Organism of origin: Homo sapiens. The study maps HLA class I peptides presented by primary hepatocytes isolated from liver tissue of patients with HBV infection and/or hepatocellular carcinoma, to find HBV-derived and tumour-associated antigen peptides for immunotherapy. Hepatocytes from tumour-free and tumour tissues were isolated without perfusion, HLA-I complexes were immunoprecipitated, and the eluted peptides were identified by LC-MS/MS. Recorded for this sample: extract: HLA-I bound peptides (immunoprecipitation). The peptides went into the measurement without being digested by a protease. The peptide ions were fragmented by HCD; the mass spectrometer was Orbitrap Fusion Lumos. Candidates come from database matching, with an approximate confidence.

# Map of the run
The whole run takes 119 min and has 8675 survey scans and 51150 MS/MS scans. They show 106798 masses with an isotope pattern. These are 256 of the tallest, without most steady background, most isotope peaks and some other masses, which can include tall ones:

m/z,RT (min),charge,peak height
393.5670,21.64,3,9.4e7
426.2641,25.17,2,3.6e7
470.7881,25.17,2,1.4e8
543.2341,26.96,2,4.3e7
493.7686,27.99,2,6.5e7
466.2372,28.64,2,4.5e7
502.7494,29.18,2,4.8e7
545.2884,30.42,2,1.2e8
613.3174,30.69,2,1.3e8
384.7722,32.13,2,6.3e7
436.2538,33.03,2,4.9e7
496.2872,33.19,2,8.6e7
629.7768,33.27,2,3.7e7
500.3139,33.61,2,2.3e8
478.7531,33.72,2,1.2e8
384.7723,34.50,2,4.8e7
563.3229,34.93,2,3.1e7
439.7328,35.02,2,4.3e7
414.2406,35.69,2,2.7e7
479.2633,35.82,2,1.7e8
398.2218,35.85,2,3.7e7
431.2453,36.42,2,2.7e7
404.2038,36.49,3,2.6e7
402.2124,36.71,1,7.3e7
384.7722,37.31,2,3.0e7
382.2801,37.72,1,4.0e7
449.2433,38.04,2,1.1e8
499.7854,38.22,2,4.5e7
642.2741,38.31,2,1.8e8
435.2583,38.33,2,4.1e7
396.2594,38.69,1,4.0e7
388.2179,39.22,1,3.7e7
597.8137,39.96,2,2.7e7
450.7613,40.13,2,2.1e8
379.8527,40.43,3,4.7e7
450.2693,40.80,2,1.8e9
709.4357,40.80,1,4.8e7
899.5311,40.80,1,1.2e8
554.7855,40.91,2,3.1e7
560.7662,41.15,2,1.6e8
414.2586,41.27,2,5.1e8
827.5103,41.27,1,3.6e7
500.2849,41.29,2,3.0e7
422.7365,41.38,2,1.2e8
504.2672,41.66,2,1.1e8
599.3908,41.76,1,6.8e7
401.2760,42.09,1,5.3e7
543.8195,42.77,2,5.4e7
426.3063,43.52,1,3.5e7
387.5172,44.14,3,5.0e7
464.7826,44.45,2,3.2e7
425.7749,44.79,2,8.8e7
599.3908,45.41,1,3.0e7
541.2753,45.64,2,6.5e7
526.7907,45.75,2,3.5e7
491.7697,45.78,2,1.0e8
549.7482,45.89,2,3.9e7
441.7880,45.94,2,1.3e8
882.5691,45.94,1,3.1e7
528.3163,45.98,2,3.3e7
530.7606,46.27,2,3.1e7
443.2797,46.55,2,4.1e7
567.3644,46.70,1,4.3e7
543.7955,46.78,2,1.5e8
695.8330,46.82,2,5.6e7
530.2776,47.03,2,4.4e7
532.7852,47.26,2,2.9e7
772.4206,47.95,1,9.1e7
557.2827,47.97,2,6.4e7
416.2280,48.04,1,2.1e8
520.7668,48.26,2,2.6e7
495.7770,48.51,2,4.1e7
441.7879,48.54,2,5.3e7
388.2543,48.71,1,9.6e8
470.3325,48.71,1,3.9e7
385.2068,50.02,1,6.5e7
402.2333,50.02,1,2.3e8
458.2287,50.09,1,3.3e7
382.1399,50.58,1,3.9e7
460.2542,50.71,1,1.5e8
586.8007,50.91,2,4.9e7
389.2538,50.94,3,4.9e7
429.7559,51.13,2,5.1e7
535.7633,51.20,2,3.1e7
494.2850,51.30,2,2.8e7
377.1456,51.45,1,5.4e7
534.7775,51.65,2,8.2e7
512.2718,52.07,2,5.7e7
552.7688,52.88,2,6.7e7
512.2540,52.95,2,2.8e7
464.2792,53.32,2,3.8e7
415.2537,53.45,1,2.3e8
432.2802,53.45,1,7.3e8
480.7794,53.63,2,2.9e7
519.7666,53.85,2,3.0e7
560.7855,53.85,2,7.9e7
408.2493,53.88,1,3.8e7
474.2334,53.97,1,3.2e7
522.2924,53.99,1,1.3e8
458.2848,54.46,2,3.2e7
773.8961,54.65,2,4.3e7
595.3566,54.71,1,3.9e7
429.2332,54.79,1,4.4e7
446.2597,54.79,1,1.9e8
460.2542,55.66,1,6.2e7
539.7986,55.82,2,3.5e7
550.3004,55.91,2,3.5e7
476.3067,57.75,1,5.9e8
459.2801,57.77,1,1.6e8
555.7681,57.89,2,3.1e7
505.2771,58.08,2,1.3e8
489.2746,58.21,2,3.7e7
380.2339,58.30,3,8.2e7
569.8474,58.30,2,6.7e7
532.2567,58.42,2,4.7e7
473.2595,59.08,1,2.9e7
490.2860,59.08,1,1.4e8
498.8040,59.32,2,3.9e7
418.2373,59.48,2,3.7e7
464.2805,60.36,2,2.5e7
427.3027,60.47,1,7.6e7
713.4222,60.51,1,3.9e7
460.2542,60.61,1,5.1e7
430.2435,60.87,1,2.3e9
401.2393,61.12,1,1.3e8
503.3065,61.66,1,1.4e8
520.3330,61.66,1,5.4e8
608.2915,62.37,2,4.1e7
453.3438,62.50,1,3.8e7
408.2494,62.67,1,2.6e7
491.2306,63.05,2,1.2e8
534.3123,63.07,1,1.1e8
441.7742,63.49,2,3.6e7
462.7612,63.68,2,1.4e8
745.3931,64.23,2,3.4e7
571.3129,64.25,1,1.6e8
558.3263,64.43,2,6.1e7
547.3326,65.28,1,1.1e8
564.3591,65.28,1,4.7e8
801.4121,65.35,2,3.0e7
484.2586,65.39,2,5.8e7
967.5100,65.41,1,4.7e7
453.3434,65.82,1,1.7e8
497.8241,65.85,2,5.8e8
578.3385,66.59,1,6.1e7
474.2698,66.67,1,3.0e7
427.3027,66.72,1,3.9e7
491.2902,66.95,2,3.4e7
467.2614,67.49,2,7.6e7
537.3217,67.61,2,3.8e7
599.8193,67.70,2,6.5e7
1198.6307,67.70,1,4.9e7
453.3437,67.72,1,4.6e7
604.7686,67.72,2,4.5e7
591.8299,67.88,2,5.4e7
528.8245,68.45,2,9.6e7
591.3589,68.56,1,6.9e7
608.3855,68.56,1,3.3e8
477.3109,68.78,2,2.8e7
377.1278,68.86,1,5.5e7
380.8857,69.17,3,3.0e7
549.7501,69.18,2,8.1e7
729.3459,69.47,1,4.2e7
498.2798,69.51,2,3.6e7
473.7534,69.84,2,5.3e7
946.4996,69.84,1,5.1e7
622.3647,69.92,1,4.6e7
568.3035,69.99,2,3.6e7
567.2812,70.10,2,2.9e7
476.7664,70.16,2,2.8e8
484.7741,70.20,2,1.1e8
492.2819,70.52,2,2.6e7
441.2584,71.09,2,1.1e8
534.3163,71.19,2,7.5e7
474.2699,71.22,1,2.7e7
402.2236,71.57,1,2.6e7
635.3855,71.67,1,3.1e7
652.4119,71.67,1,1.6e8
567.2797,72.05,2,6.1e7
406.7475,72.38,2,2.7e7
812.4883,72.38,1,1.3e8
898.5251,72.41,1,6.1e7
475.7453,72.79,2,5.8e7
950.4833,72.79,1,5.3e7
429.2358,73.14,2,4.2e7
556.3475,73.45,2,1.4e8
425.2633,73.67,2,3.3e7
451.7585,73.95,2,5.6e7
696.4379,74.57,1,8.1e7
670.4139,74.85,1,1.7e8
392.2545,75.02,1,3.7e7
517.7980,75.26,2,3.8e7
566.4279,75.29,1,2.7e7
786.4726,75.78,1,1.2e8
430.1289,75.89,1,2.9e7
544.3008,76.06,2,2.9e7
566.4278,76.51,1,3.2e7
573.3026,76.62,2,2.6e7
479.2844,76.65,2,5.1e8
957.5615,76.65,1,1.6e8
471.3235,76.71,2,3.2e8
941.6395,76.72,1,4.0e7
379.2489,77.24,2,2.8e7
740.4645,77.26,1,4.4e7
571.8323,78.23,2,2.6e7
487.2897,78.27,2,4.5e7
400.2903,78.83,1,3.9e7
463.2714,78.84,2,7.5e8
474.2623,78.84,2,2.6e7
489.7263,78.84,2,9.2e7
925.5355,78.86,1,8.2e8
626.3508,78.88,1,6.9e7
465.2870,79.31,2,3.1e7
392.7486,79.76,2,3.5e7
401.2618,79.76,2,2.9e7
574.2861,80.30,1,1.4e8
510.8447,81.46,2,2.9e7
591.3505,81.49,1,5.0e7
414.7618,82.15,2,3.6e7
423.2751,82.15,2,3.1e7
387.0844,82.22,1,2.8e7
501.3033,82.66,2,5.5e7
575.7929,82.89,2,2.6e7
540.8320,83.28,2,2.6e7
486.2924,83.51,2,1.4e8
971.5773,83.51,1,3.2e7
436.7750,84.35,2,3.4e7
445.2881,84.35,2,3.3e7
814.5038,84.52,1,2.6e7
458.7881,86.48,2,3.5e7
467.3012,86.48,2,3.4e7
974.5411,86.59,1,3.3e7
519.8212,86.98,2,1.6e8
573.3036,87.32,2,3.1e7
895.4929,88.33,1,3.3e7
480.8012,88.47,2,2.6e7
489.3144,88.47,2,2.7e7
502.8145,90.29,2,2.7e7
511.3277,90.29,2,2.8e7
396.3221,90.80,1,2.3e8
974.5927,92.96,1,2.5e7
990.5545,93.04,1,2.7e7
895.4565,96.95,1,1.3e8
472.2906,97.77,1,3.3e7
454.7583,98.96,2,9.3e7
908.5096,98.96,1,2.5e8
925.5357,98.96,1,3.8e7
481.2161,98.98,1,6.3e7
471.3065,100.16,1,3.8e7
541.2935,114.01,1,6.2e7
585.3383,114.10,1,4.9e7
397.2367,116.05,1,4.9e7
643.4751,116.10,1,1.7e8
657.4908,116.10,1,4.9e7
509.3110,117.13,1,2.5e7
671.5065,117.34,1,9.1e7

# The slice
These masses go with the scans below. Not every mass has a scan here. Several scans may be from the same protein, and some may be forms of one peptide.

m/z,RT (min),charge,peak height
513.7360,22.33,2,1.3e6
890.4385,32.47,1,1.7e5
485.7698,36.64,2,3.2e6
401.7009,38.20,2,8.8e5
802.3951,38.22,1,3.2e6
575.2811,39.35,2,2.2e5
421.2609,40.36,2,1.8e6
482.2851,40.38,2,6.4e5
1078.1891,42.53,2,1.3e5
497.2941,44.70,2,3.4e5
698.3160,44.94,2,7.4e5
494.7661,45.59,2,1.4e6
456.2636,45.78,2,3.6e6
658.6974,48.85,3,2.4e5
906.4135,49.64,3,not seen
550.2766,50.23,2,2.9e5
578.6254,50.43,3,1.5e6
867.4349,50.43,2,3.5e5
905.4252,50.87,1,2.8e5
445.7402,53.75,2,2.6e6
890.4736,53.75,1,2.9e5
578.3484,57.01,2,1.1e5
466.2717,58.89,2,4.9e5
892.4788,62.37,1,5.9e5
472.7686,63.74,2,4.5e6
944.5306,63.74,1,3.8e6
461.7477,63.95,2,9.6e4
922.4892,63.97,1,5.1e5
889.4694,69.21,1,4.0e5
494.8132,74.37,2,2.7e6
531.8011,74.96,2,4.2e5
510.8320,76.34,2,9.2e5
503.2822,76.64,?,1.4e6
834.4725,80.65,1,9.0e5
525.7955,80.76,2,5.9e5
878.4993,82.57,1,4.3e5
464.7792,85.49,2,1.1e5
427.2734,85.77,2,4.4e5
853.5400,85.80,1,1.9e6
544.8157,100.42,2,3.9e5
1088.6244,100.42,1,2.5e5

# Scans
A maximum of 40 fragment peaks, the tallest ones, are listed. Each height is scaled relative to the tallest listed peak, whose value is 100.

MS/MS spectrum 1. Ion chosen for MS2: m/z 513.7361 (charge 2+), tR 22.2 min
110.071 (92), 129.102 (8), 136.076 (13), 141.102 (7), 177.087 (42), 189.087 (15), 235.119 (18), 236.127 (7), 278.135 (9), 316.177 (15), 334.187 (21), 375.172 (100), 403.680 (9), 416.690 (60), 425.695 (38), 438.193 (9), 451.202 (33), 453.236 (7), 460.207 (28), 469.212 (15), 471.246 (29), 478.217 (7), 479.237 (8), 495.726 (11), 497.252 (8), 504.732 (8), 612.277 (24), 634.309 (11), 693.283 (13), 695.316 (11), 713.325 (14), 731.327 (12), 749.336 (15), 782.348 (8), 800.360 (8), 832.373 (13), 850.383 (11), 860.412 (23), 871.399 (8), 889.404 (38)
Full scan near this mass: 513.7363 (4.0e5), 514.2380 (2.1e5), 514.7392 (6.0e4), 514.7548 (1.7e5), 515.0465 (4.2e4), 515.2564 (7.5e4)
Fragment annotation: 177.087 is y2 +SA, 278.135 is y3 +T, 693.283 is y6 +HYD, 889.404 is y8 +PV, 235.119 is b2 +HP, 334.187 is b3 +V, 471.246 is b4 +H, 236.127 is b4++, 634.309 is b5 +Y, 749.336 is b6 +D, 375.172 is b6++, 850.383 is b7 +T, 425.695 is b7++, 469.212 is b8++ +S, 871.399 is y8-H2O, 316.177 is b3-H2O, 453.236 is b4-H2O, 731.327 is b6-H2O, 832.373 is b7-H2O, 416.690 is b7-H2O++, 460.207 is b8-H2O++, 504.732 is p-H2O++, 189.087 is int. TS, 497.252 is int. PVHY, 612.277 is int. PVHYD, 713.325 is int. PVHYDT, 110.071 is imm. H, 136.076 is imm. Y
What it could be:
- HPVHYDTSA	99%
Source protein: TBC1 domain family member 8 (TBC1D8, O95759)

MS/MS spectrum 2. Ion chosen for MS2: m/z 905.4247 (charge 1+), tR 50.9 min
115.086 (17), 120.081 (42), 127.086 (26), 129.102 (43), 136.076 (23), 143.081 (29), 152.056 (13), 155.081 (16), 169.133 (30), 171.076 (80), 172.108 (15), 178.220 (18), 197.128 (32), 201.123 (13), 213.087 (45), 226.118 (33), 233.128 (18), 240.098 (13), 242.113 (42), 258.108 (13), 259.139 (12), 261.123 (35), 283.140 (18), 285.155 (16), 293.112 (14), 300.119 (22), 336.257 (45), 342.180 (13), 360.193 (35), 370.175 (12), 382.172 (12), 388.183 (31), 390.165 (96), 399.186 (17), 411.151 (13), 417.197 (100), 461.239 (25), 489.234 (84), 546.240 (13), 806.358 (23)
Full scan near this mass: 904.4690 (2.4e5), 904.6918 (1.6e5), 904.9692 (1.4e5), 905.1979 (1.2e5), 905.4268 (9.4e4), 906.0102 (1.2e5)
Fragment annotation: 417.197 is y4, 546.240 is y5 +E, 806.358 is y7 +PY, 197.128 is b2 +VP, 360.193 is b3 +Y, 489.234 is b4 +E, 399.186 is y4-H2O, 169.133 is a2, 461.239 is a4, 300.119 is int. PDS, 390.165 is int. PYE, 136.076 is imm. Y
What it could be:
- VPYEPDSV	90%
Source protein: IST1 homolog (IST1, P53990)

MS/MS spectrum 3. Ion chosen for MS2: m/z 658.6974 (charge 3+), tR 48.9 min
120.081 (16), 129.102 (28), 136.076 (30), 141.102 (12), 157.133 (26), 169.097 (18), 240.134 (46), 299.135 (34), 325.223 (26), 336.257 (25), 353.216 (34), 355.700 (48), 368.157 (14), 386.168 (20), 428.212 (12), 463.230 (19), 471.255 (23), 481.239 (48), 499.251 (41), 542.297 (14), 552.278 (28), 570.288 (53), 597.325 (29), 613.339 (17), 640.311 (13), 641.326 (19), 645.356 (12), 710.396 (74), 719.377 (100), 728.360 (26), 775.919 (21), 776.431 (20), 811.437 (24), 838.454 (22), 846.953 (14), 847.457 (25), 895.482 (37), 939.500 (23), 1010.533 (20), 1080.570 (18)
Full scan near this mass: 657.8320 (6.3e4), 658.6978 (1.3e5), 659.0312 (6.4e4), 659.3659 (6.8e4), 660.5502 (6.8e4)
Fragment annotation: 613.339 is y7, 710.396 is y8 +P, 355.700 is y8++, 838.454 is y10 +GA, 939.500 is y11 +T, 1010.533 is y12 +A, 719.377 is y16++, 775.919 is y17++ +L, 811.437 is y18++ +A, 846.953 is y19++ +A, 895.482 is y20++ +P, 353.216 is b4, 597.325 is b13++, 157.133 is a2, 325.223 is a4, 141.102 is int. PA-CO, 169.097 is int. PA, 240.134 is int. PAA, 428.212 is int. PSDK, 499.251 is int. PSDKA, 847.457 is y19++ M+1
What it could be:
- AIPAALPSDKATGAPGAGPGVR	99%
Source protein: Sterol 26-hydroxylase, mitochondrial (CYP27A1, Q02318)

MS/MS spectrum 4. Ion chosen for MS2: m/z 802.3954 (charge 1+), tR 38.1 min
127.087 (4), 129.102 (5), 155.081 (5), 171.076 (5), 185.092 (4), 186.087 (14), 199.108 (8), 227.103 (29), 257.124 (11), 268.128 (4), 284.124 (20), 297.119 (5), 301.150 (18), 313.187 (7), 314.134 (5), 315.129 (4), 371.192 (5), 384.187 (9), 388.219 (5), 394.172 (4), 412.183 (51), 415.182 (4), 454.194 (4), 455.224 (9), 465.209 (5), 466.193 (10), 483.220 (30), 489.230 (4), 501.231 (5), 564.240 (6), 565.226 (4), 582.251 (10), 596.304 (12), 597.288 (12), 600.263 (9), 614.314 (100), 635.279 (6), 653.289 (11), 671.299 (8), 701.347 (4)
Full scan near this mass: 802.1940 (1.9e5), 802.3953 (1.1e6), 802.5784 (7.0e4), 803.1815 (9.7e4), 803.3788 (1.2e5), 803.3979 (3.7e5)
Fragment annotation: 388.219 is y4, 614.314 is y6 +PE, 701.347 is y7 +S, 415.182 is b4, 600.263 is b6 +GQ, 671.299 is b7 +A, 313.187 is y3-H2O, 371.192 is y4-NH3, 596.304 is y6-H2O, 597.288 is y6-NH3, 454.194 is b5-H2O, 582.251 is b6-H2O, 653.289 is b7-H2O, 257.124 is int. GQA, 284.124 is int. PEG, 297.119 is int. EGQ-H2O, 314.134 is int. SPE, 315.129 is int. EGQ, 412.183 is int. PEGQ, 483.220 is int. PEGQA
What it could be:
- TSPEGQAL	99%
Source protein: SH3 domain-binding protein 5 (SH3BP5, O60239)

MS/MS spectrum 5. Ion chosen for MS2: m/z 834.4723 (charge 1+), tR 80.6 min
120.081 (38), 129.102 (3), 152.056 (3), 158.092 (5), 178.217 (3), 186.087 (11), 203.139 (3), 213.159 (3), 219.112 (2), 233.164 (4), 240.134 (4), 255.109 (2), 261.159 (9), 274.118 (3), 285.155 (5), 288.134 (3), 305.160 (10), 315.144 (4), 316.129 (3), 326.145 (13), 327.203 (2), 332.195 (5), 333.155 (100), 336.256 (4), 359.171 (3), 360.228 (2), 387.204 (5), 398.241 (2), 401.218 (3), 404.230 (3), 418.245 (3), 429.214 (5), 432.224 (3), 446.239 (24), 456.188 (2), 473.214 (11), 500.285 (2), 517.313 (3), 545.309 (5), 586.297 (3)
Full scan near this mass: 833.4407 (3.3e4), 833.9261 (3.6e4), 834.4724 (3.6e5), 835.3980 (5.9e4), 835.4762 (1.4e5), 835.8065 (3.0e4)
Fragment annotation: 203.139 is y2 +AI, 186.087 is b2 +NA, 333.155 is b3 +F, 446.239 is b4 +I, 545.309 is b5 +V, 429.214 is b4-NH3, 158.092 is a2, 305.160 is a3, 418.245 is a4, 517.313 is a5, 213.159 is int. IV, 219.112 is int. AF, 233.164 is int. FI-CO, 261.159 is int. FI, 332.195 is int. AFI, 360.228 is int. FIV, 120.081 is imm. F
What it could be:
- NAFIVSAI	99%
Source protein: Translocon-associated protein subunit gamma (SSR3, Q9UNL2)

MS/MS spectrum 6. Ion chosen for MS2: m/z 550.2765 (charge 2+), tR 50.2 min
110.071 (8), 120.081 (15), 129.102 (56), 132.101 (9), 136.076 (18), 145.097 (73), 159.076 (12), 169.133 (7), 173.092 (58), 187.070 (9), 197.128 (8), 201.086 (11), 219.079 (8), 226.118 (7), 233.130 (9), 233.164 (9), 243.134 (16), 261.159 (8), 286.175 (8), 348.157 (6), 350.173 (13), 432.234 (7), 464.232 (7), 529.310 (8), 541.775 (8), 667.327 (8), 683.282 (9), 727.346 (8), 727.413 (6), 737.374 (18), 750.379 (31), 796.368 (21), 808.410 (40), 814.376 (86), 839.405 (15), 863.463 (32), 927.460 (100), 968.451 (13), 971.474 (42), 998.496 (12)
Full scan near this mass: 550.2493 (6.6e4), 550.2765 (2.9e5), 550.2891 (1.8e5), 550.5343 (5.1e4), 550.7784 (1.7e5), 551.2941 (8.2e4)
Fragment annotation: 132.101 is y1 +L, 727.346 is y5, 814.376 is y6 +S, 927.460 is y7 +I, 464.232 is y7++, 998.496 is y8 +A, 173.092 is b2 +TA, 286.175 is b3 +I, 529.310 is b5 +SR, 839.405 is b7 +YM(ox), 968.451 is b8 +E, 243.134 is y2-H2O, 750.379 is y6-CH4SO, 796.368 is y6-H2O, 863.463 is y7-CH4SO, 432.234 is y7-CH4SO++, 145.097 is a2, 136.076 is imm. Y
What it could be:
- TAISRYM(ox)EL	99%
Source protein: Transmembrane protein 44 (TMEM44, Q2T9K0)

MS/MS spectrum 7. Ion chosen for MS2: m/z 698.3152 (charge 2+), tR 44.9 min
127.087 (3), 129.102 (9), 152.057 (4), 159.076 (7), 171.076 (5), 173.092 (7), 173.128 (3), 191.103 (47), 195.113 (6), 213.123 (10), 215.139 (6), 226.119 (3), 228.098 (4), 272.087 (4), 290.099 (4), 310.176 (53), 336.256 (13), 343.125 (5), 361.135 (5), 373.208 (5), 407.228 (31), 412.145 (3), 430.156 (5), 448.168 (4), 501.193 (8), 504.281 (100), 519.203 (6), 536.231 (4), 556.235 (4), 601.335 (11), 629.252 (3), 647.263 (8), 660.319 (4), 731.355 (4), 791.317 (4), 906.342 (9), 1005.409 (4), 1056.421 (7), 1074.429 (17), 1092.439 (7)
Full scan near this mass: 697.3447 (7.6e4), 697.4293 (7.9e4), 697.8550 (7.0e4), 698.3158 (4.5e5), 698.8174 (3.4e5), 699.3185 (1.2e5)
Fragment annotation: 191.103 is y2 +TA, 159.076 is b2 +AS, 361.135 is b4 +SD, 448.168 is b5 +S, 519.203 is b6 +A, 647.263 is b7 +Q, 791.317 is b9 +GS, 906.342 is b10 +D, 1005.409 is b11 +V, 1092.439 is b12 +S, 173.092 is y2-H2O, 373.208 is y4-H2O, 731.355 is y8-H2O, 228.098 is b3-H2O, 343.125 is b4-H2O, 430.156 is b5-H2O, 501.193 is b6-H2O, 629.252 is b7-H2O, 1074.429 is b12-H2O, 272.087 is int. SSD-H2O, 290.099 is int. SSD
What it could be:
- ASSDSAQGSDVSLTA	99%
Source protein: HLA class I histocompatibility antigen, A alpha chain (HLA-A, P04439)

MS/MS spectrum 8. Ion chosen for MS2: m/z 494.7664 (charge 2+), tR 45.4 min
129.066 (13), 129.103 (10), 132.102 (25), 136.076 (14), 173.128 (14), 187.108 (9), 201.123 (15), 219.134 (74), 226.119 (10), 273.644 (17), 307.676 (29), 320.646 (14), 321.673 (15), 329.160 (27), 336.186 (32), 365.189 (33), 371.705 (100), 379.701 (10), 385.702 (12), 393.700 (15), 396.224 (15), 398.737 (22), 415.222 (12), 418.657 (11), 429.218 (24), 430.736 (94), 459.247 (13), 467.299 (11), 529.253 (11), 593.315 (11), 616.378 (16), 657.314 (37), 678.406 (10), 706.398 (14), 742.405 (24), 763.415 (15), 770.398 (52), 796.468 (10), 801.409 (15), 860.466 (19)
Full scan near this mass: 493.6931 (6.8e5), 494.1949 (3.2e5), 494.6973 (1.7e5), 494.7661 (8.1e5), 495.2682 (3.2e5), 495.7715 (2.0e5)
Fragment annotation: 132.102 is y1 +L, 219.134 is y2 +S, 616.378 is y5 +RQI, 763.415 is y6 +M(ox), 860.466 is y7 +P, 430.736 is y7++, 459.247 is y8++ +G, 129.066 is b2 +AG, 226.119 is b3 +P, 529.253 is b5 +M(ox)R, 657.314 is b6 +Q, 329.160 is b6++, 770.398 is b7 +I, 385.702 is b7++, 429.218 is b8++ +S, 201.123 is y2-H2O, 796.468 is y7-CH4SO, 398.737 is y7-CH4SO++, 593.315 is b6-CH4SO, 320.646 is b6-NH3++, 706.398 is b7-CH4SO, 742.405 is a7
What it could be:
- AGPM(ox)RQISL	99%
Source protein: Lysine-specific demethylase 9 (RSBN1, Q5VWQ0) (or a close relative)

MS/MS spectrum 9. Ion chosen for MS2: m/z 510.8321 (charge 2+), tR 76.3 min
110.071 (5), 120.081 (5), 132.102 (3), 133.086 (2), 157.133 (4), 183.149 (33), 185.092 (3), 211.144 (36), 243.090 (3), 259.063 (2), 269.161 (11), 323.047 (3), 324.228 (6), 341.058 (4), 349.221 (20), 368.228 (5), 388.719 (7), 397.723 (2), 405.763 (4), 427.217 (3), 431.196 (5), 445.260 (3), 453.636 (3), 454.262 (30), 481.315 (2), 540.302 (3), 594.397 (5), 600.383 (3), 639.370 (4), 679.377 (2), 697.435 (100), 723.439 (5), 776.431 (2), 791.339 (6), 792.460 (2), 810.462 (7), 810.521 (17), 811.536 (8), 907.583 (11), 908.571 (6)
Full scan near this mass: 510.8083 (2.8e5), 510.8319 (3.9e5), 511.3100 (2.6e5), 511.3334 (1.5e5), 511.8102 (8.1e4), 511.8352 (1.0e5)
Fragment annotation: 600.383 is y5, 697.435 is y6 +P, 349.221 is y6++, 810.521 is y7 +L, 405.763 is y7++, 211.144 is b2 +LP, 324.228 is b3 +L, 183.149 is a2
What it could be:
- LPLPNLRVV	99%
Source protein: Receptor tyrosine-protein kinase erbB-3 (ERBB3, P21860)
Likely interfering peptide: LPSELIVHI, charge 2, m/z 510.81; its peaks: 132.102 is y1, 269.161 is y2, 368.228 is y3, 427.217 is b4, 481.315 is y4, 540.302 is b5, 594.397 is y5, 723.439 is y6

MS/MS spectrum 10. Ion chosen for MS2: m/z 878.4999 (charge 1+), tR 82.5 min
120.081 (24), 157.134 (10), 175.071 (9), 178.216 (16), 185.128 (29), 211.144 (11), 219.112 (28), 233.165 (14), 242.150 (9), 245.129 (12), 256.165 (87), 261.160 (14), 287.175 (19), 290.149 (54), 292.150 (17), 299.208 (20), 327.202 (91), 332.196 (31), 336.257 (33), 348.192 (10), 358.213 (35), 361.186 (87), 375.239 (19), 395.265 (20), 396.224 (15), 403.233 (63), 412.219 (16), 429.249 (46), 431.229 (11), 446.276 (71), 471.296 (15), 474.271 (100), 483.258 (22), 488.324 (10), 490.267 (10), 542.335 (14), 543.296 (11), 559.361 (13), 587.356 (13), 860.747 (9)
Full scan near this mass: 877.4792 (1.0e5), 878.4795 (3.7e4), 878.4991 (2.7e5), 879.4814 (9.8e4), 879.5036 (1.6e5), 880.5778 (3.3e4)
Fragment annotation: 292.150 is y3 +SSV, 185.128 is b2 +AL, 256.165 is b3 +A, 327.202 is b4 +A, 474.271 is b5 +F, 587.356 is b6 +I, 157.134 is a2, 299.208 is a4, 446.276 is a5, 559.361 is a6, 290.149 is int. AAF, 332.196 is int. AFI, 348.192 is int. FIS, 403.233 is int. LAAF, 120.081 is imm. F
What it could be:
- ALAAFISSV	99%
Source protein: NAD(P) transhydrogenase, mitochondrial (NNT, Q13423)

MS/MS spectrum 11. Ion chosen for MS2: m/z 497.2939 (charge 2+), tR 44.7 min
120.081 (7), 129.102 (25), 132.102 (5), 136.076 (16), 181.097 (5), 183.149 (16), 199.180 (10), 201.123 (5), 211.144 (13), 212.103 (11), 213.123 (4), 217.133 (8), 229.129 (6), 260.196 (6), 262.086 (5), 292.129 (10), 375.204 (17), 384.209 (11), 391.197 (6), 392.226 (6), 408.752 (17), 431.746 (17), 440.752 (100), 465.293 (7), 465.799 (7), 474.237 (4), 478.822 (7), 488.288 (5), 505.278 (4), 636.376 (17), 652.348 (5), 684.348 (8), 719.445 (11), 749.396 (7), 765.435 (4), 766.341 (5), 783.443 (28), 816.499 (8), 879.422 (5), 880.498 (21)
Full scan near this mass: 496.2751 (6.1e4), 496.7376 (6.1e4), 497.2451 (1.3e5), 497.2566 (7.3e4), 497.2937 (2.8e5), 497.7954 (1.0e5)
Fragment annotation: 132.102 is y1 +I, 260.196 is y2 +K, 636.376 is y5 +TM(ox)K, 783.443 is y6 +F, 392.226 is y6++, 880.498 is y7 +P, 440.752 is y7++, 211.144 is b2 +LP, 431.746 is b7++, 719.445 is y6-CH4SO, 765.435 is y6-H2O, 816.499 is y7-CH4SO, 408.752 is y7-CH4SO++, 183.149 is a2, 465.293 is p-CH4SO++, 488.288 is p-H2O++, 505.278 is int. TM(ox)KK, 749.396 is int. PFTM(ox)KK, 120.081 is imm. F, 465.799 is p-CH4SO++ M+1
What it could be:
- LPFTM(ox)KKI	95%
Source protein: Shieldin complex subunit 2 (SHLD2, Q86V20)

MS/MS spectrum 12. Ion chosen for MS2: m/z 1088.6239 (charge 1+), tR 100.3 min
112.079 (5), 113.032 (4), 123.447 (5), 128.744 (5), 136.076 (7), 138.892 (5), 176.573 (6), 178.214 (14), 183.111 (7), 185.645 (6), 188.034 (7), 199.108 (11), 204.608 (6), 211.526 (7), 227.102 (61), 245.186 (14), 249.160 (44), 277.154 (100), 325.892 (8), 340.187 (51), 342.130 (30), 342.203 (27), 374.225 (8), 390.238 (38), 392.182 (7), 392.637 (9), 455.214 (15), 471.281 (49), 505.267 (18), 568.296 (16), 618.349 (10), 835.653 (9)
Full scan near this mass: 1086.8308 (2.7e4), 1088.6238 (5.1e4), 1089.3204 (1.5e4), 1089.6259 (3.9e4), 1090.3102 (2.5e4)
Fragment annotation: 245.186 is y2 +LL, 374.225 is y3 +E, 471.281 is y4 +P, 277.154 is b2 +IY, 390.238 is b3 +I, 618.349 is b5 +LD, 568.296 is y5-H2O, 249.160 is a2, 199.108 is int. PE-CO, 227.102 is int. PE, 340.187 is int. PEL, 342.130 is int. DPE, 342.203 is int. ILD, 455.214 is int. LDPE, 505.267 is int. YILD, 136.076 is imm. Y
What it could be:
- IYILDPELL	85%
- anything else	15%
Source protein: Diacylglycerol kinase zeta (DGKZ, Q13574)

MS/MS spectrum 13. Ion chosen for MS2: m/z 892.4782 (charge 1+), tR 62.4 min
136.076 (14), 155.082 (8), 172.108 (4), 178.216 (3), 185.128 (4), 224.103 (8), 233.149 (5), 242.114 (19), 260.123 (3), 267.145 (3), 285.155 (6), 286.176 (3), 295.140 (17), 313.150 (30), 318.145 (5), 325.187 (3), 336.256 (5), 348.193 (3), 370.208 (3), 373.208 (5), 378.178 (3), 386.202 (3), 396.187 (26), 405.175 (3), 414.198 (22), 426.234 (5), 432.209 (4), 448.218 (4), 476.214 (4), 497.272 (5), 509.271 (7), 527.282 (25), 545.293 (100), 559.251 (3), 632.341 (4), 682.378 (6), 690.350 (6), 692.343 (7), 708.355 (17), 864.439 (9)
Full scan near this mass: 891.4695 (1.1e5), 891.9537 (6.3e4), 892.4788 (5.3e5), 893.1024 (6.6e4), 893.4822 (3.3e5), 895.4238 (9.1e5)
Fragment annotation: 233.149 is y2 +TI, 545.293 is y6, 708.355 is y7 +Y, 185.128 is b2 +LA, 348.193 is b3 +Y, 286.176 is y3-H2O, 373.208 is y4-H2O, 527.282 is y6-H2O, 690.350 is y7-H2O, 155.082 is int. PG, 224.103 is int. PGS-H2O, 242.114 is int. PGS, 260.123 is int. SAT, 313.150 is int. PGSA, 318.145 is int. YPG, 405.175 is int. YPGS, 414.198 is int. PGSAT, 136.076 is imm. Y
What it could be:
- LAYPGSATI	90%
Source protein: WD repeat domain phosphoinositide-interacting protein 2 (WIPI2, Q9Y4P8)

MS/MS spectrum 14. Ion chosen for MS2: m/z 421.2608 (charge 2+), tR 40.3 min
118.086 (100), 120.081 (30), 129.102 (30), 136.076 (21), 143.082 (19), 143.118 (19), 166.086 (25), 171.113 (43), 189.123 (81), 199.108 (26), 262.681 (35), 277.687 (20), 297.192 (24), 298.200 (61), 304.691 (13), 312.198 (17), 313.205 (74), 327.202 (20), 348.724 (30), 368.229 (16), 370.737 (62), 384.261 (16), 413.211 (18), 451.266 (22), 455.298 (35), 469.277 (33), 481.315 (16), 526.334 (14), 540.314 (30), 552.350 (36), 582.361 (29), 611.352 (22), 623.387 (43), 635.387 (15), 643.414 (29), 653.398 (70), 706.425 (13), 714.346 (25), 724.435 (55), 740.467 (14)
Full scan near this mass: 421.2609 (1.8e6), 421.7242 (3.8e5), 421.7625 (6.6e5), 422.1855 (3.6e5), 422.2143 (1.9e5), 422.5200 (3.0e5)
Fragment annotation: 118.086 is y1 +V, 189.123 is y2 +A, 643.414 is y7, 740.467 is y8 +P, 370.737 is y8++, 199.108 is b2 +TP, 469.277 is b5 +AKA, 582.361 is b6 +I, 653.398 is b7 +A, 327.202 is b7++, 724.435 is b8 +A, 451.266 is b5-H2O, 635.387 is b7-H2O, 706.425 is b8-H2O, 171.113 is a2, 143.082 is int. AA, 297.192 is int. PAK, 368.229 is int. PAKA, 384.261 is int. AKAI, 481.315 is int. PAKAI, 552.350 is int. PAKAIA
What it could be:
- TPAKAIAAV	99%
Source protein: Dystonin (DST, Q03001)

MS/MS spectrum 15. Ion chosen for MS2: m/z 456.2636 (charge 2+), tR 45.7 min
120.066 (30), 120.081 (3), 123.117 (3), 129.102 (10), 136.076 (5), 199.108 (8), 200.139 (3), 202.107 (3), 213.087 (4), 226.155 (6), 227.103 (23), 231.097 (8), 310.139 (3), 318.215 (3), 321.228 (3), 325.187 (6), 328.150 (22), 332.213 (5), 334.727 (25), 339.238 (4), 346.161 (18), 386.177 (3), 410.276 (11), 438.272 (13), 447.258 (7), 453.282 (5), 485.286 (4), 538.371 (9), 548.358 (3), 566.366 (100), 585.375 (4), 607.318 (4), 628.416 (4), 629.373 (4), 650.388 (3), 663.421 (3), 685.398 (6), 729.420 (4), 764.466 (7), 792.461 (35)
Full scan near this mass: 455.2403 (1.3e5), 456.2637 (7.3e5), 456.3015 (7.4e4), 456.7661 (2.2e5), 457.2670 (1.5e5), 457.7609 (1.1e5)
Fragment annotation: 120.066 is y1 +T, 346.161 is y3 +PE, 226.155 is b2 +KP, 339.238 is b3 +L, 453.282 is b5 +GG, 566.366 is b6 +L, 663.421 is b7 +P, 332.213 is b7++, 792.461 is b8 +E, 231.097 is y2-H2O, 328.150 is y3-H2O, 321.228 is b3-H2O, 548.358 is b6-H2O, 538.371 is a6, 764.466 is a8, 447.258 is p-H2O++, 199.108 is int. PE-CO, 227.103 is int. PE, 325.187 is int. PLGG, 438.272 is int. PLGGL
What it could be:
- KPLGGLPET	99%
Source protein: Dystonin (DST, Q03001)

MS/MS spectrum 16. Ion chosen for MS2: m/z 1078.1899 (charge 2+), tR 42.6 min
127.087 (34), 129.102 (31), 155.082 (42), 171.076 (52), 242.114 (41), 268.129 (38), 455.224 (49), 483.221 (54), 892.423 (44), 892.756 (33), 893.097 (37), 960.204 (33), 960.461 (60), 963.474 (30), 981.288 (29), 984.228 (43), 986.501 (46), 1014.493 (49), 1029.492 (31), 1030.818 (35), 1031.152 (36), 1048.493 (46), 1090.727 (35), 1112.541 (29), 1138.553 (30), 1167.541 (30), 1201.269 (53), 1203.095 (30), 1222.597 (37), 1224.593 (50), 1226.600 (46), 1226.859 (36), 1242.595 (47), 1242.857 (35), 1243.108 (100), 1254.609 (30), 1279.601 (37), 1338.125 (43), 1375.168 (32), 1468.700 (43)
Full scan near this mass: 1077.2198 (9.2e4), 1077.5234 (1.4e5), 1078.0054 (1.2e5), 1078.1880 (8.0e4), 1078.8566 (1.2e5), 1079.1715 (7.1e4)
Fragment annotation: nothing assigned
What it could be: unassigned

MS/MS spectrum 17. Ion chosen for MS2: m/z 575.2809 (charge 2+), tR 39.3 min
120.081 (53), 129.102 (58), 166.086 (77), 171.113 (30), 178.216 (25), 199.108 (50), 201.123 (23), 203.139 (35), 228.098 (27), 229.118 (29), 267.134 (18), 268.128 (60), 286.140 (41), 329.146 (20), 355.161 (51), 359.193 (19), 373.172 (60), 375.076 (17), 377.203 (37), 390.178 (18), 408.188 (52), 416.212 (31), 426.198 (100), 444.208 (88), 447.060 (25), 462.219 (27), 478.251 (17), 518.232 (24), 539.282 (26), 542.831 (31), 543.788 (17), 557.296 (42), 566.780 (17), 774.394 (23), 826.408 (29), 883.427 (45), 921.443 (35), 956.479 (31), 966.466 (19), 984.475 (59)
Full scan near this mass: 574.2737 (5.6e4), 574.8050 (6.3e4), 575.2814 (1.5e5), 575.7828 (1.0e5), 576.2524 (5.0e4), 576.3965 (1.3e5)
Fragment annotation: 166.086 is y1 +F, 267.134 is y2 +T, 921.443 is y9, 229.118 is b2 +VE, 826.408 is b8, 883.427 is b9 +G, 984.475 is b10 +T, 966.466 is b10-H2O, 201.123 is a2, 956.479 is a10, 120.081 is imm. F
What it could be:
- VETRPAGDGTF	90%
Source protein: HLA class I histocompatibility antigen, A alpha chain (HLA-A, P04439) (or a close relative)

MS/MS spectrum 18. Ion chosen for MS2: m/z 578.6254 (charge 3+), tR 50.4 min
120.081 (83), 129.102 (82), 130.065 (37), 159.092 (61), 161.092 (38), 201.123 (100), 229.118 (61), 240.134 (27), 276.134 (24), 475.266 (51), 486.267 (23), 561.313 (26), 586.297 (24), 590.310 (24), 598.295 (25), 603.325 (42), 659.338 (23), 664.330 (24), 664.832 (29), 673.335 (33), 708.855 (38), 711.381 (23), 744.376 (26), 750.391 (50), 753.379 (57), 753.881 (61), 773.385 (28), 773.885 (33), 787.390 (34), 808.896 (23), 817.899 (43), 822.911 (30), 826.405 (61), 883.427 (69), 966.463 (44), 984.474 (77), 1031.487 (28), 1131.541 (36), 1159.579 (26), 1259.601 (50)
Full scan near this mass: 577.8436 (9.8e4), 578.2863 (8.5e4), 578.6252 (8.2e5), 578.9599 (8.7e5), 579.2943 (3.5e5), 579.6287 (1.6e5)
Compared with scan 17, this peptide measures about 584.31 Da heavier. Shared peaks include scan 17's b2, b8, b9 and b10. Shifted by that mass: scan 17's y1 to 750.391 (y6 here).
Fragment annotation: 161.092 is y2 +AA, 475.266 is y4 +KW, 603.325 is y5 +Q, 750.391 is y6 +F, 753.379 is y14++, 817.899 is y15++ +E, 229.118 is b2 +VE, 486.267 is b4 +TR, 711.381 is b7 +PAG, 826.405 is b8 +D, 883.427 is b9 +G, 984.474 is b10 +T, 1131.541 is b11 +F, 1259.601 is b12 +Q, 787.390 is b14++ +KW, 822.911 is b15++ +A, 586.297 is y5-NH3, 744.376 is y14-H2O++, 808.896 is y15-H2O++, 966.463 is b10-H2O, 201.123 is a2, 276.134 is int. FQ, 590.310 is int. FQKW, 120.081 is imm. F, 159.092 is imm. W, 753.881 is y14++ M+1
What it could be:
- VETRPAGDGTFQKWAA	99%
Source protein: HLA class I histocompatibility antigen, A alpha chain (HLA-A, P04439) (or a close relative)

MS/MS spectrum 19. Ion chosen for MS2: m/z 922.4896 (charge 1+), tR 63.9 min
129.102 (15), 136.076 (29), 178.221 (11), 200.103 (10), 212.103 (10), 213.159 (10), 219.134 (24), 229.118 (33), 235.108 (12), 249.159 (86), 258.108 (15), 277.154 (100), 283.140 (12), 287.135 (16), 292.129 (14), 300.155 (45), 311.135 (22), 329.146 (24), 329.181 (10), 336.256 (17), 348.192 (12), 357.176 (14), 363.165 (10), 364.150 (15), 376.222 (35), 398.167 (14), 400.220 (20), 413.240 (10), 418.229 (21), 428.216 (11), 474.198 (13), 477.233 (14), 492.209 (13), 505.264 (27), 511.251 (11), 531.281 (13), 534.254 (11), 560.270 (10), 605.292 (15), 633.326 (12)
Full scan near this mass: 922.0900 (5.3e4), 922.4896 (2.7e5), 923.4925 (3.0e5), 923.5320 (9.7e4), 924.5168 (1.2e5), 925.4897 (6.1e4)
Fragment annotation: 219.134 is y2 +SL, 418.229 is y5 +AGA, 277.154 is b2 +YI, 376.222 is b3 +V, 505.264 is b4 +E, 633.326 is b6 +AG, 329.181 is y4-H2O, 400.220 is y5-H2O, 249.159 is a2, 200.103 is int. AGA, 213.159 is int. IV, 229.118 is int. VE, 258.108 is int. EAG, 287.135 is int. AGAS, 300.155 is int. VEA, 329.146 is int. EAGA, 357.176 is int. VEAG, 413.240 is int. IVEA, 136.076 is imm. Y
What it could be:
- YIVEAGASL	99%
Source protein: Diacylglycerol kinase zeta (DGKZ, Q13574)

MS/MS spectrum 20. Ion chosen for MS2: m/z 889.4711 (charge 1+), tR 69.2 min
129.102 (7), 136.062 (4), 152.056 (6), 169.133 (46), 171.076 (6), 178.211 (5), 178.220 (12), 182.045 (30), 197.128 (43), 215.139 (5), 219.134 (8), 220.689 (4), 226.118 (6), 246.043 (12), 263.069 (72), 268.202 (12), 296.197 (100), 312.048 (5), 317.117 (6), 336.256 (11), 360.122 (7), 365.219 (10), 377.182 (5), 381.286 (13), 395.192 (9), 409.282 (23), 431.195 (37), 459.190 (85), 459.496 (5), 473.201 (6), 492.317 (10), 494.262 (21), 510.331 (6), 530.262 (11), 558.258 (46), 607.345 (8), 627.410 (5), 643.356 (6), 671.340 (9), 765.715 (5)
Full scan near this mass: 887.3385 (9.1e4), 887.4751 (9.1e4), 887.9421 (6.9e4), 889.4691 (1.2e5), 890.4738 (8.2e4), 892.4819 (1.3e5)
Fragment annotation: 219.134 is y2 +TV, 627.410 is y6, 263.069 is b2 +DM(ox), 360.122 is b3 +P, 459.190 is b4 +V, 558.258 is b5 +V, 671.340 is b6 +I, 395.192 is b4-CH4SO, 494.262 is b5-CH4SO, 607.345 is b6-CH4SO, 431.195 is a4, 530.262 is a5, 296.197 is int. PVV, 409.282 is int. PVVI, 510.331 is int. PVVIT
What it could be:
- DM(ox)PVVITV	99%
Source protein: NAD(P) transhydrogenase, mitochondrial (NNT, Q13423)

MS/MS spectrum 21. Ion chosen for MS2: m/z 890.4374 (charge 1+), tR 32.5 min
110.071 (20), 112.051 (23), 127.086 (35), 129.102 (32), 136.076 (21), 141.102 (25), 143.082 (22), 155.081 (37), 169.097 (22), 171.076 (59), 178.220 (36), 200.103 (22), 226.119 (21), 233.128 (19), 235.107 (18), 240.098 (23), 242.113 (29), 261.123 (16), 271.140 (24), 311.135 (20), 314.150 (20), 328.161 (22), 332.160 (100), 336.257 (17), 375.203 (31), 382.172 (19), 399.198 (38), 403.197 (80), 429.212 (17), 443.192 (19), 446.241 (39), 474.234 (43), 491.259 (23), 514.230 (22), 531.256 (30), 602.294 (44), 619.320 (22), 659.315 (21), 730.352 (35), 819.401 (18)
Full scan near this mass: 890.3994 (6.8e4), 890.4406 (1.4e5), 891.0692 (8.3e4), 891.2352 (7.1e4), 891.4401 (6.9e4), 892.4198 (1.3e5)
Fragment annotation: 819.401 is y8, 169.097 is b2 +AP, 332.160 is b3 +Y, 403.197 is b4 +A, 474.234 is b5 +A, 602.294 is b6 +Q, 730.352 is b7 +Q, 143.082 is y2-H2O, 271.140 is y3-H2O, 399.198 is y4-H2O, 141.102 is a2, 375.203 is a4, 446.241 is a5, 328.161 is int. AQQ, 531.256 is int. PYAAQ, 659.315 is int. PYAAQQ, 136.076 is imm. Y
What it could be:
- APYAAQQAA	99%
Source protein: RNA-binding protein 14 (RBM14, Q96PK6)

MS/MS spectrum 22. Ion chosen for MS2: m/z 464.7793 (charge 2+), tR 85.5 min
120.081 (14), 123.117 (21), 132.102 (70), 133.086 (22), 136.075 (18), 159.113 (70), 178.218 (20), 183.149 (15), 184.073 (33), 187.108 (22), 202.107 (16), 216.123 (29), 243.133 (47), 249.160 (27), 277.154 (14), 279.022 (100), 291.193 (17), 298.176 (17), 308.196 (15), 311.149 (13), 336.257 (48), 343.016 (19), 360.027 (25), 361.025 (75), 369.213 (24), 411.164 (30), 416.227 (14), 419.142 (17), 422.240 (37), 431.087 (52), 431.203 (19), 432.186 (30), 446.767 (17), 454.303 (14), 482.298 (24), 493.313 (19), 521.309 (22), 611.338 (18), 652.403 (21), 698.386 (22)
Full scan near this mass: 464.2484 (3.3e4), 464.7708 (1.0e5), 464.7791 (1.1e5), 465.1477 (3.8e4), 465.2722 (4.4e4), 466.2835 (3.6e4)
Fragment annotation: 132.102 is y1 +L, 652.403 is y6, 277.154 is b2 +IY, 698.386 is b6, 249.160 is a2, 136.075 is imm. Y
What it could be:
- IYPPINVL	85%
- anything else	15%
Source protein: V-type proton ATPase subunit B, brain isoform (ATP6V1B2, P21281) (or a close relative)

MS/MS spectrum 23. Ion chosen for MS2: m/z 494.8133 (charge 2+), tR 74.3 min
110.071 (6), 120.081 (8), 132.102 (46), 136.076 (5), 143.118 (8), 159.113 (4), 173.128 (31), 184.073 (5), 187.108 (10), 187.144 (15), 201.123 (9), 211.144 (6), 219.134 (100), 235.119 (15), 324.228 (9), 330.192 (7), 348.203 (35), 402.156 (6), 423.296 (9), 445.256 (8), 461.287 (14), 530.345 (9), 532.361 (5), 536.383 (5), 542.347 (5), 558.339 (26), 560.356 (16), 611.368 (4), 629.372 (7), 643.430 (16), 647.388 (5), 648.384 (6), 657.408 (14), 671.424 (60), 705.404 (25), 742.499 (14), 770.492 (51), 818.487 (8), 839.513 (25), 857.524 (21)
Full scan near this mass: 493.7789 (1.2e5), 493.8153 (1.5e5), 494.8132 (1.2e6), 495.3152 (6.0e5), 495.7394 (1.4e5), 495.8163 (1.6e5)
Fragment annotation: 132.102 is y1 +I, 219.134 is y2 +S, 211.144 is b2 +LP, 348.203 is b3 +H, 445.256 is b4 +P, 558.339 is b5 +I, 671.424 is b6 +I, 770.492 is b7 +V, 857.524 is b8 +S, 201.123 is y2-H2O, 330.192 is b3-H2O, 839.513 is b8-H2O, 530.345 is a5, 643.430 is a6, 742.499 is a7, 159.113 is int. VS-CO, 187.108 is int. VS, 235.119 is int. PH, 324.228 is int. PII, 423.296 is int. PIIV, 461.287 is int. HPII, 657.408 is int. PHPIIV, 110.071 is imm. H
What it could be:
- LPHPIIVSI	99%
Source protein: TBC1 domain family member 8 (TBC1D8, O95759)

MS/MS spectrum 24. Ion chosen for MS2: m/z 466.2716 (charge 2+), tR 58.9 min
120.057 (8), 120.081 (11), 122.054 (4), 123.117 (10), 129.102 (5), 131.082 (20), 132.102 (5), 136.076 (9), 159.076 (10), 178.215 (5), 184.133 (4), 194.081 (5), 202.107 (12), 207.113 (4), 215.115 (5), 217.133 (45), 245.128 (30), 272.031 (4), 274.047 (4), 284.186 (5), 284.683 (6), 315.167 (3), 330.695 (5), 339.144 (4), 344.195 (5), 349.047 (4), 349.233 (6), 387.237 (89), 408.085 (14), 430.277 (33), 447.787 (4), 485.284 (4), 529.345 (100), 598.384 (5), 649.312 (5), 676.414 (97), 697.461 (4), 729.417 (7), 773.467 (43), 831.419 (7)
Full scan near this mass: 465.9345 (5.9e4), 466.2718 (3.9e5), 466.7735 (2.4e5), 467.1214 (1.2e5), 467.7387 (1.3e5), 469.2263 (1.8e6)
Fragment annotation: 132.102 is y1 +L, 430.277 is y4 +ARA, 529.345 is y5 +V, 676.414 is y6 +F, 773.467 is y7 +P, 387.237 is y7++, 159.076 is b2 +SA, 131.082 is a2, 217.133 is int. PF-CO, 245.128 is int. PF, 344.195 is int. PFV, 120.081 is imm. F
What it could be:
- SAPFVARAL	99%
Source protein: Protein phosphatase 1 regulatory subunit 37 (PPP1R37, O75864)

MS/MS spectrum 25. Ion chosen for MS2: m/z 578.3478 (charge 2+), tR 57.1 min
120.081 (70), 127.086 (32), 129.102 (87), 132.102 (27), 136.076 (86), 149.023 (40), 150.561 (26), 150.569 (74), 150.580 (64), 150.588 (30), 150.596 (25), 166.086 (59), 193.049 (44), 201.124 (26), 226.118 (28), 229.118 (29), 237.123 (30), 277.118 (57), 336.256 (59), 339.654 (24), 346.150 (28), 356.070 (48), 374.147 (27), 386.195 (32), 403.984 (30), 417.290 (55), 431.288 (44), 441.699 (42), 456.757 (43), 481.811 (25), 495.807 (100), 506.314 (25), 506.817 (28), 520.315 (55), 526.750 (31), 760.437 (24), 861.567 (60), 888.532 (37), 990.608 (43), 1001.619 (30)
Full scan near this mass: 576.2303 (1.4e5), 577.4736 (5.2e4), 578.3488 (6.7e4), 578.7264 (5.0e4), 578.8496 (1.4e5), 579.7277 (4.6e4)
Fragment annotation: 166.086 is y1 +F, 760.437 is y6, 888.532 is y7 +K, 1001.619 is y8 +L, 861.567 is b8, 431.288 is b8++, 990.608 is b9 +E, 495.807 is b9++, 277.118 is y2-H2O, 127.086 is a2, 120.081 is imm. F
What it could be:
- GPLKRPIVEF	99%
Source protein: RNA-binding protein 28 (RBM28, Q9NW13)

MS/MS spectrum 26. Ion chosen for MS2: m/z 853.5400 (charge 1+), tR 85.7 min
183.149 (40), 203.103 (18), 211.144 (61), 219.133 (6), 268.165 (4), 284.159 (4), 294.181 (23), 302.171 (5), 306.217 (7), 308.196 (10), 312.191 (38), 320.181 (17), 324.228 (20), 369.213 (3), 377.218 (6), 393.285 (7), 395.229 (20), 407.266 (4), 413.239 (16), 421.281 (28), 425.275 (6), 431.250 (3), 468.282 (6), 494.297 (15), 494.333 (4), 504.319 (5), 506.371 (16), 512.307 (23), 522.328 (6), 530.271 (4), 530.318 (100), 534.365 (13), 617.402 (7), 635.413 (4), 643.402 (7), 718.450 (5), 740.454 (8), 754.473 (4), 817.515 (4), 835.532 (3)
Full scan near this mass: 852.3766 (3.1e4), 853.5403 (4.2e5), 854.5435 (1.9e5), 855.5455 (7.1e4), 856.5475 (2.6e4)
Fragment annotation: 219.133 is y2 +TV, 320.181 is y3 +T, 530.318 is y5 +PL, 643.402 is y6 +L, 740.454 is y7 +P, 211.144 is b2 +LP, 324.228 is b3 +L, 421.281 is b4 +P, 534.365 is b5 +L, 635.413 is b6 +T, 302.171 is y3-H2O, 512.307 is y5-H2O, 617.402 is b6-H2O, 718.450 is b7-H2O, 183.149 is a2, 393.285 is a4, 506.371 is a5, 835.532 is p-H2O, 203.103 is int. TT, 294.181 is int. PLT-H2O, 308.196 is int. PLP, 312.191 is int. PLT, 413.239 is int. PLTT, 425.275 is int. LPLT, 522.328 is int. PLPLT
What it could be:
- LPLPLTTV	99%
Source protein: Syndecan-3 (SDC3, O75056)

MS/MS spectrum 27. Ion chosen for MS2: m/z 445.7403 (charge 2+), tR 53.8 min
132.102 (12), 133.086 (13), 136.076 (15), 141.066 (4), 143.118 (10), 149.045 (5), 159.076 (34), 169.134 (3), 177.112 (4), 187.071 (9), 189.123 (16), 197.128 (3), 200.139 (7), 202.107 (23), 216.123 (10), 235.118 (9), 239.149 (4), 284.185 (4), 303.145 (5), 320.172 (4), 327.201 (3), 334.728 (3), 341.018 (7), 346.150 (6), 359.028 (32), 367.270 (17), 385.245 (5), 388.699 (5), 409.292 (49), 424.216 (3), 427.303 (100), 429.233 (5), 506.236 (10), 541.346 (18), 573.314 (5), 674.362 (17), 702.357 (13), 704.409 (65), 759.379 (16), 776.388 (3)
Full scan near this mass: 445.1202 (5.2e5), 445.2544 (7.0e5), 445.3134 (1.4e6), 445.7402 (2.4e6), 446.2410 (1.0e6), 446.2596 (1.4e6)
Fragment annotation: 132.102 is y1 +L, 189.123 is y2 +G, 385.245 is y4 +PV, 541.346 is y5 +R, 704.409 is y6 +Y, 187.071 is b2 +DA, 506.236 is b4 +YR, 702.357 is b6 +PV, 759.379 is b7 +G, 159.076 is a2, 674.362 is a6, 136.076 is imm. Y
What it could be:
- DAYRPVGL	99%
Source protein: Period circadian protein homolog 1 (PER1, O15534)

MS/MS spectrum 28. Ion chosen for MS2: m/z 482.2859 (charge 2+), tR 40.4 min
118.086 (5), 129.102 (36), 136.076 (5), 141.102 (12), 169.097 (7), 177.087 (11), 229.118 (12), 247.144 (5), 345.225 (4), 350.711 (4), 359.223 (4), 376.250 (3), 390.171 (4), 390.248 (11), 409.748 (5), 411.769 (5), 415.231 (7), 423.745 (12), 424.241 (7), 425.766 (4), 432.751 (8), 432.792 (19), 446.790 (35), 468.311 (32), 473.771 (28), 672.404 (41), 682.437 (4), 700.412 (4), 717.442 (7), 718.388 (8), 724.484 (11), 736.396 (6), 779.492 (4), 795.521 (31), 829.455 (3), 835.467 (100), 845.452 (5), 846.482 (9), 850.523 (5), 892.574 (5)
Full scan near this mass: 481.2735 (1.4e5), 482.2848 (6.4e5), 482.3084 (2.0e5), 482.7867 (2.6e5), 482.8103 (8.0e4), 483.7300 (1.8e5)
Fragment annotation: 118.086 is y1 +V, 672.404 is y6, 835.467 is y7 +Y, 717.442 is b6, 359.223 is b6++, 846.482 is b7 +E, 423.745 is b7++, 229.118 is y2-H2O, 700.412 is b6-NH3, 350.711 is b6-NH3++, 829.455 is b7-NH3, 415.231 is b7-NH3++, 473.771 is p-NH3++, 136.076 is imm. Y
What it could be:
- KYGRIVEV	98%
Source protein: RNA-binding motif protein, X chromosome (RBMX, P38159) (or a close relative)

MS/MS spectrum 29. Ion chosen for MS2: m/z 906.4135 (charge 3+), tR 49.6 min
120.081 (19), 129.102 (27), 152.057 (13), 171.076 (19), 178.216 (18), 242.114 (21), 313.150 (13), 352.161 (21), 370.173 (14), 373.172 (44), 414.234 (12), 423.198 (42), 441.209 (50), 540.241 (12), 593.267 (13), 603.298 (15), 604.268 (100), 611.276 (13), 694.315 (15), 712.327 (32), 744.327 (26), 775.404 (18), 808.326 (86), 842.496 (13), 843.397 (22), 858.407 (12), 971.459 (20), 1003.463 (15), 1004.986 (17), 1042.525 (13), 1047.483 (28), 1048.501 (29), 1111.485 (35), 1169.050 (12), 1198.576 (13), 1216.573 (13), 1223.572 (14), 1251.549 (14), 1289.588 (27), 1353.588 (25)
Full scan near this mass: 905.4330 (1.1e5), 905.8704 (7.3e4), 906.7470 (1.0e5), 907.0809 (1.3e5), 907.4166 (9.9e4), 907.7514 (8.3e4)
Fragment annotation: nothing assigned
What it could be: unassigned

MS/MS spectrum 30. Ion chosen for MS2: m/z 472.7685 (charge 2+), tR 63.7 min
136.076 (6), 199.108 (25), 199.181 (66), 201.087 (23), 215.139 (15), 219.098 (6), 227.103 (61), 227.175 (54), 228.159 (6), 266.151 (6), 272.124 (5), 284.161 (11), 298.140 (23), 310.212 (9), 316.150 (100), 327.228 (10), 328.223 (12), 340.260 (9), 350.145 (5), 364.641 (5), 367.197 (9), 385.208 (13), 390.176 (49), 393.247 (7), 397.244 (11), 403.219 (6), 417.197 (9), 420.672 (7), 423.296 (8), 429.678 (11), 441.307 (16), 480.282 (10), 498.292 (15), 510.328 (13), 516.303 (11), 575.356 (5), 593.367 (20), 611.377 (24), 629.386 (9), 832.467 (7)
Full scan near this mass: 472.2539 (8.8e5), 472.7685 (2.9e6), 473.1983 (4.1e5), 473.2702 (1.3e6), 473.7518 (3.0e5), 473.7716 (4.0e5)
Fragment annotation: 219.098 is y2 +EA, 316.150 is y3 +P, 417.197 is y4 +T, 227.175 is b2 +LL, 340.260 is b3 +L, 441.307 is b4 +T, 629.386 is b6 +ST, 201.087 is y2-H2O, 298.140 is y3-H2O, 423.296 is b4-H2O, 510.328 is b5-H2O, 611.377 is b6-H2O, 199.181 is a2, 199.108 is int. TP, 215.139 is int. LT, 227.103 is int. PE, 310.212 is int. LLT-H2O, 328.223 is int. LLT, 403.219 is int. LTST
What it could be:
- LLLTSTPEA	99%
Source protein: Lipopolysaccharide-binding protein (LBP, P18428)

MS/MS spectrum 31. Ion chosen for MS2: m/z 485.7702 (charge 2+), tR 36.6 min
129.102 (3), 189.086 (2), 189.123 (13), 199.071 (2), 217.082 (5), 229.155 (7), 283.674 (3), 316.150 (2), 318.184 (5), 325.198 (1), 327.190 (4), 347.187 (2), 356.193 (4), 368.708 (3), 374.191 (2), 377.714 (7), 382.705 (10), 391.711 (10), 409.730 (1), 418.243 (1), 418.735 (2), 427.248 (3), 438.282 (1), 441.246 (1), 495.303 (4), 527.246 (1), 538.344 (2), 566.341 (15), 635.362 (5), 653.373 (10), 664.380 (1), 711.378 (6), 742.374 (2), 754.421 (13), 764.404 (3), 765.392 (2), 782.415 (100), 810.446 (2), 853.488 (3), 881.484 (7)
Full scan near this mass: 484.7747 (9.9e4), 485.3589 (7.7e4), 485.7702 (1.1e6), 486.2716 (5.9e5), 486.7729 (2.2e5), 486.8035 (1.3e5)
Fragment annotation: 189.123 is y2 +VA, 325.198 is b3 +APR, 438.282 is b4 +L, 566.341 is b5 +Q, 283.674 is b5++, 653.373 is b6 +S, 327.190 is b6++, 782.415 is b7 +E, 391.711 is b7++, 881.484 is b8 +V, 441.246 is b8++, 635.362 is b6-H2O, 318.184 is b6-H2O++, 764.404 is b7-H2O, 765.392 is b7-NH3, 382.705 is b7-H2O++, 538.344 is a5, 754.421 is a7, 853.488 is a8, 189.086 is int. SE-CO, 199.071 is int. SE-H2O, 217.082 is int. SE, 316.150 is int. SEV, 495.303 is int. PRLQ, 711.378 is int. PRLQSE
What it could be:
- APRLQSEVA	99%
Source protein: IST1 homolog (IST1, P53990)

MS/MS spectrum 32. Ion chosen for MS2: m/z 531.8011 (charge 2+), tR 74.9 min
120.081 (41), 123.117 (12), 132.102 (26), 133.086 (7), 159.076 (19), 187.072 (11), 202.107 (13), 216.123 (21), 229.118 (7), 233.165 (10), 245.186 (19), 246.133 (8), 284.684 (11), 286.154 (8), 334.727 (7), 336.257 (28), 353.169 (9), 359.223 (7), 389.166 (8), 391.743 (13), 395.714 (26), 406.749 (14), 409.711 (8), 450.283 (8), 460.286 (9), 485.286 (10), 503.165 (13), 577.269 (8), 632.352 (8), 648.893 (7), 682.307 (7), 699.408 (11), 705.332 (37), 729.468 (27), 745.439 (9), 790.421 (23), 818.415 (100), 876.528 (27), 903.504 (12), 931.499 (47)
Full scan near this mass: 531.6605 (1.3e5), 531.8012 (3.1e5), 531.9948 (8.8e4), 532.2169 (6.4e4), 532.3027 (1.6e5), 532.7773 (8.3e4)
Fragment annotation: 132.102 is y1 +I, 245.186 is y2 +L, 729.468 is y6, 876.528 is y7 +F, 187.072 is b2 +DA, 577.269 is b5 +FSR, 705.332 is b6 +Q, 353.169 is b6++, 818.415 is b7 +L, 409.711 is b7++, 931.499 is b8 +L, 159.076 is a2, 790.421 is a7, 903.504 is a8, 485.286 is int. SRQL, 120.081 is imm. F
What it could be:
- DAFSRQLLI	98%
Source protein: Metalloendopeptidase OMA1, mitochondrial (OMA1, Q96E52)

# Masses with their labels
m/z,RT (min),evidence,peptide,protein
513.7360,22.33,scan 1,HPVHYDTSA,TBC1D8
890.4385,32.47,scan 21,APYAAQQAA,RBM14
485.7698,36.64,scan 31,APRLQSEVA,IST1
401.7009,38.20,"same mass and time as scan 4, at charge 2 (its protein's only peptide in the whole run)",TSPEGQAL,SH3BP5 (rests on one peptide)
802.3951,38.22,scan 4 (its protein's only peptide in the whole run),TSPEGQAL,SH3BP5 (rests on one peptide)
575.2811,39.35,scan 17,VETRPAGDGTF,HLA-A (or a close relative)
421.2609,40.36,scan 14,TPAKAIAAV,DST
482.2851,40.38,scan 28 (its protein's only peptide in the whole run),KYGRIVEV,RBMX (or a close relative) (rests on one peptide)
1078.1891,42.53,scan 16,not assigned,-
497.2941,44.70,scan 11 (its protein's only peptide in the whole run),LPFTM(ox)KKI,SHLD2 (rests on one peptide)
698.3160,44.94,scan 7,ASSDSAQGSDVSLTA,HLA-A
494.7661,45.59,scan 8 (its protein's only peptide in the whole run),AGPM(ox)RQISL,RSBN1 (or a close relative) (rests on one peptide)
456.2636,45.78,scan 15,KPLGGLPET,DST
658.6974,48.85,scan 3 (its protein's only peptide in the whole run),AIPAALPSDKATGAPGAGPGVR,CYP27A1 (rests on one peptide)
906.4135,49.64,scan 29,not assigned,-
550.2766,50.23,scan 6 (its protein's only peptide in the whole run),TAISRYM(ox)EL,TMEM44 (rests on one peptide)
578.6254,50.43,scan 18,VETRPAGDGTFQKWAA,HLA-A (or a close relative)
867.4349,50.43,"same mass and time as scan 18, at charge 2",VETRPAGDGTFQKWAA,HLA-A (or a close relative)
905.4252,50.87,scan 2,VPYEPDSV,IST1
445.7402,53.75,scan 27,DAYRPVGL,PER1
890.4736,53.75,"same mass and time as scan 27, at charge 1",DAYRPVGL,PER1
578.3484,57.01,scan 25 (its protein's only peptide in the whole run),GPLKRPIVEF,RBM28 (rests on one peptide)
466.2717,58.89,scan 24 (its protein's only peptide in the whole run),SAPFVARAL,PPP1R37 (rests on one peptide)
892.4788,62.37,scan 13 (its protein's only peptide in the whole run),LAYPGSATI,WIPI2 (rests on one peptide)
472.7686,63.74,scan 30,LLLTSTPEA,LBP
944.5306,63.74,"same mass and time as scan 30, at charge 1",LLLTSTPEA,LBP
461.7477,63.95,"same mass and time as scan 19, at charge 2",YIVEAGASL,DGKZ
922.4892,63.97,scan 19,YIVEAGASL,DGKZ
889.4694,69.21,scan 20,DM(ox)PVVITV,NNT
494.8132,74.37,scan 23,LPHPIIVSI,TBC1D8
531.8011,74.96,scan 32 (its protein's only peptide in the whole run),DAFSRQLLI,OMA1 (rests on one peptide)
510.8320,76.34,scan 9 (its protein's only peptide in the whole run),LPLPNLRVV,ERBB3 (rests on one peptide)
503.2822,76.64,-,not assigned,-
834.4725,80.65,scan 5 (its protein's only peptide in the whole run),NAFIVSAI,SSR3 (rests on one peptide)
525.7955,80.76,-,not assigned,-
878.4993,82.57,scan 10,ALAAFISSV,NNT
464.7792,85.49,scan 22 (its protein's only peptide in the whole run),IYPPINVL,ATP6V1B2 (or a close relative) (rests on one peptide)
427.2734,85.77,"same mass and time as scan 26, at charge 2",LPLPLTTV,SDC3
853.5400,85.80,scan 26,LPLPLTTV,SDC3
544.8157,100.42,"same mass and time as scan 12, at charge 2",IYILDPELL,DGKZ
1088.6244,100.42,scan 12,IYILDPELL,DGKZ

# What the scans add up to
- Scans 1 and 23: 2 peptides of TBC1 domain family member 8 (TBC1D8, O95759). These scans cover residues 358-366 and 398-406 of its 1140 residues.
- Scans 2 and 31: 2 peptides of IST1 homolog (IST1, P53990). These scans cover residues 107-115 and 175-182 of its 364 residues.
- Scans 7, 17 and 18: 3 peptides of HLA class I histocompatibility antigen, A alpha chain (HLA-A, P04439). These scans cover residues 255-270 and 348-362 of its 365 residues. 2 of the peptides could also come from a close relative.
- Scans 10 and 20: 2 peptides of NAD(P) transhydrogenase, mitochondrial (NNT, Q13423). These scans cover residues 561-569 and 830-837 of its 1086 residues.
- Scans 12 and 19: 2 peptides of Diacylglycerol kinase zeta (DGKZ, Q13574). These scans cover residues 747-755 and 876-884 of its 928 residues.
- Scans 14 and 15: 2 peptides of Dystonin (DST, Q03001). These scans cover residues 4447-4455 and 6513-6521 of its 7570 residues.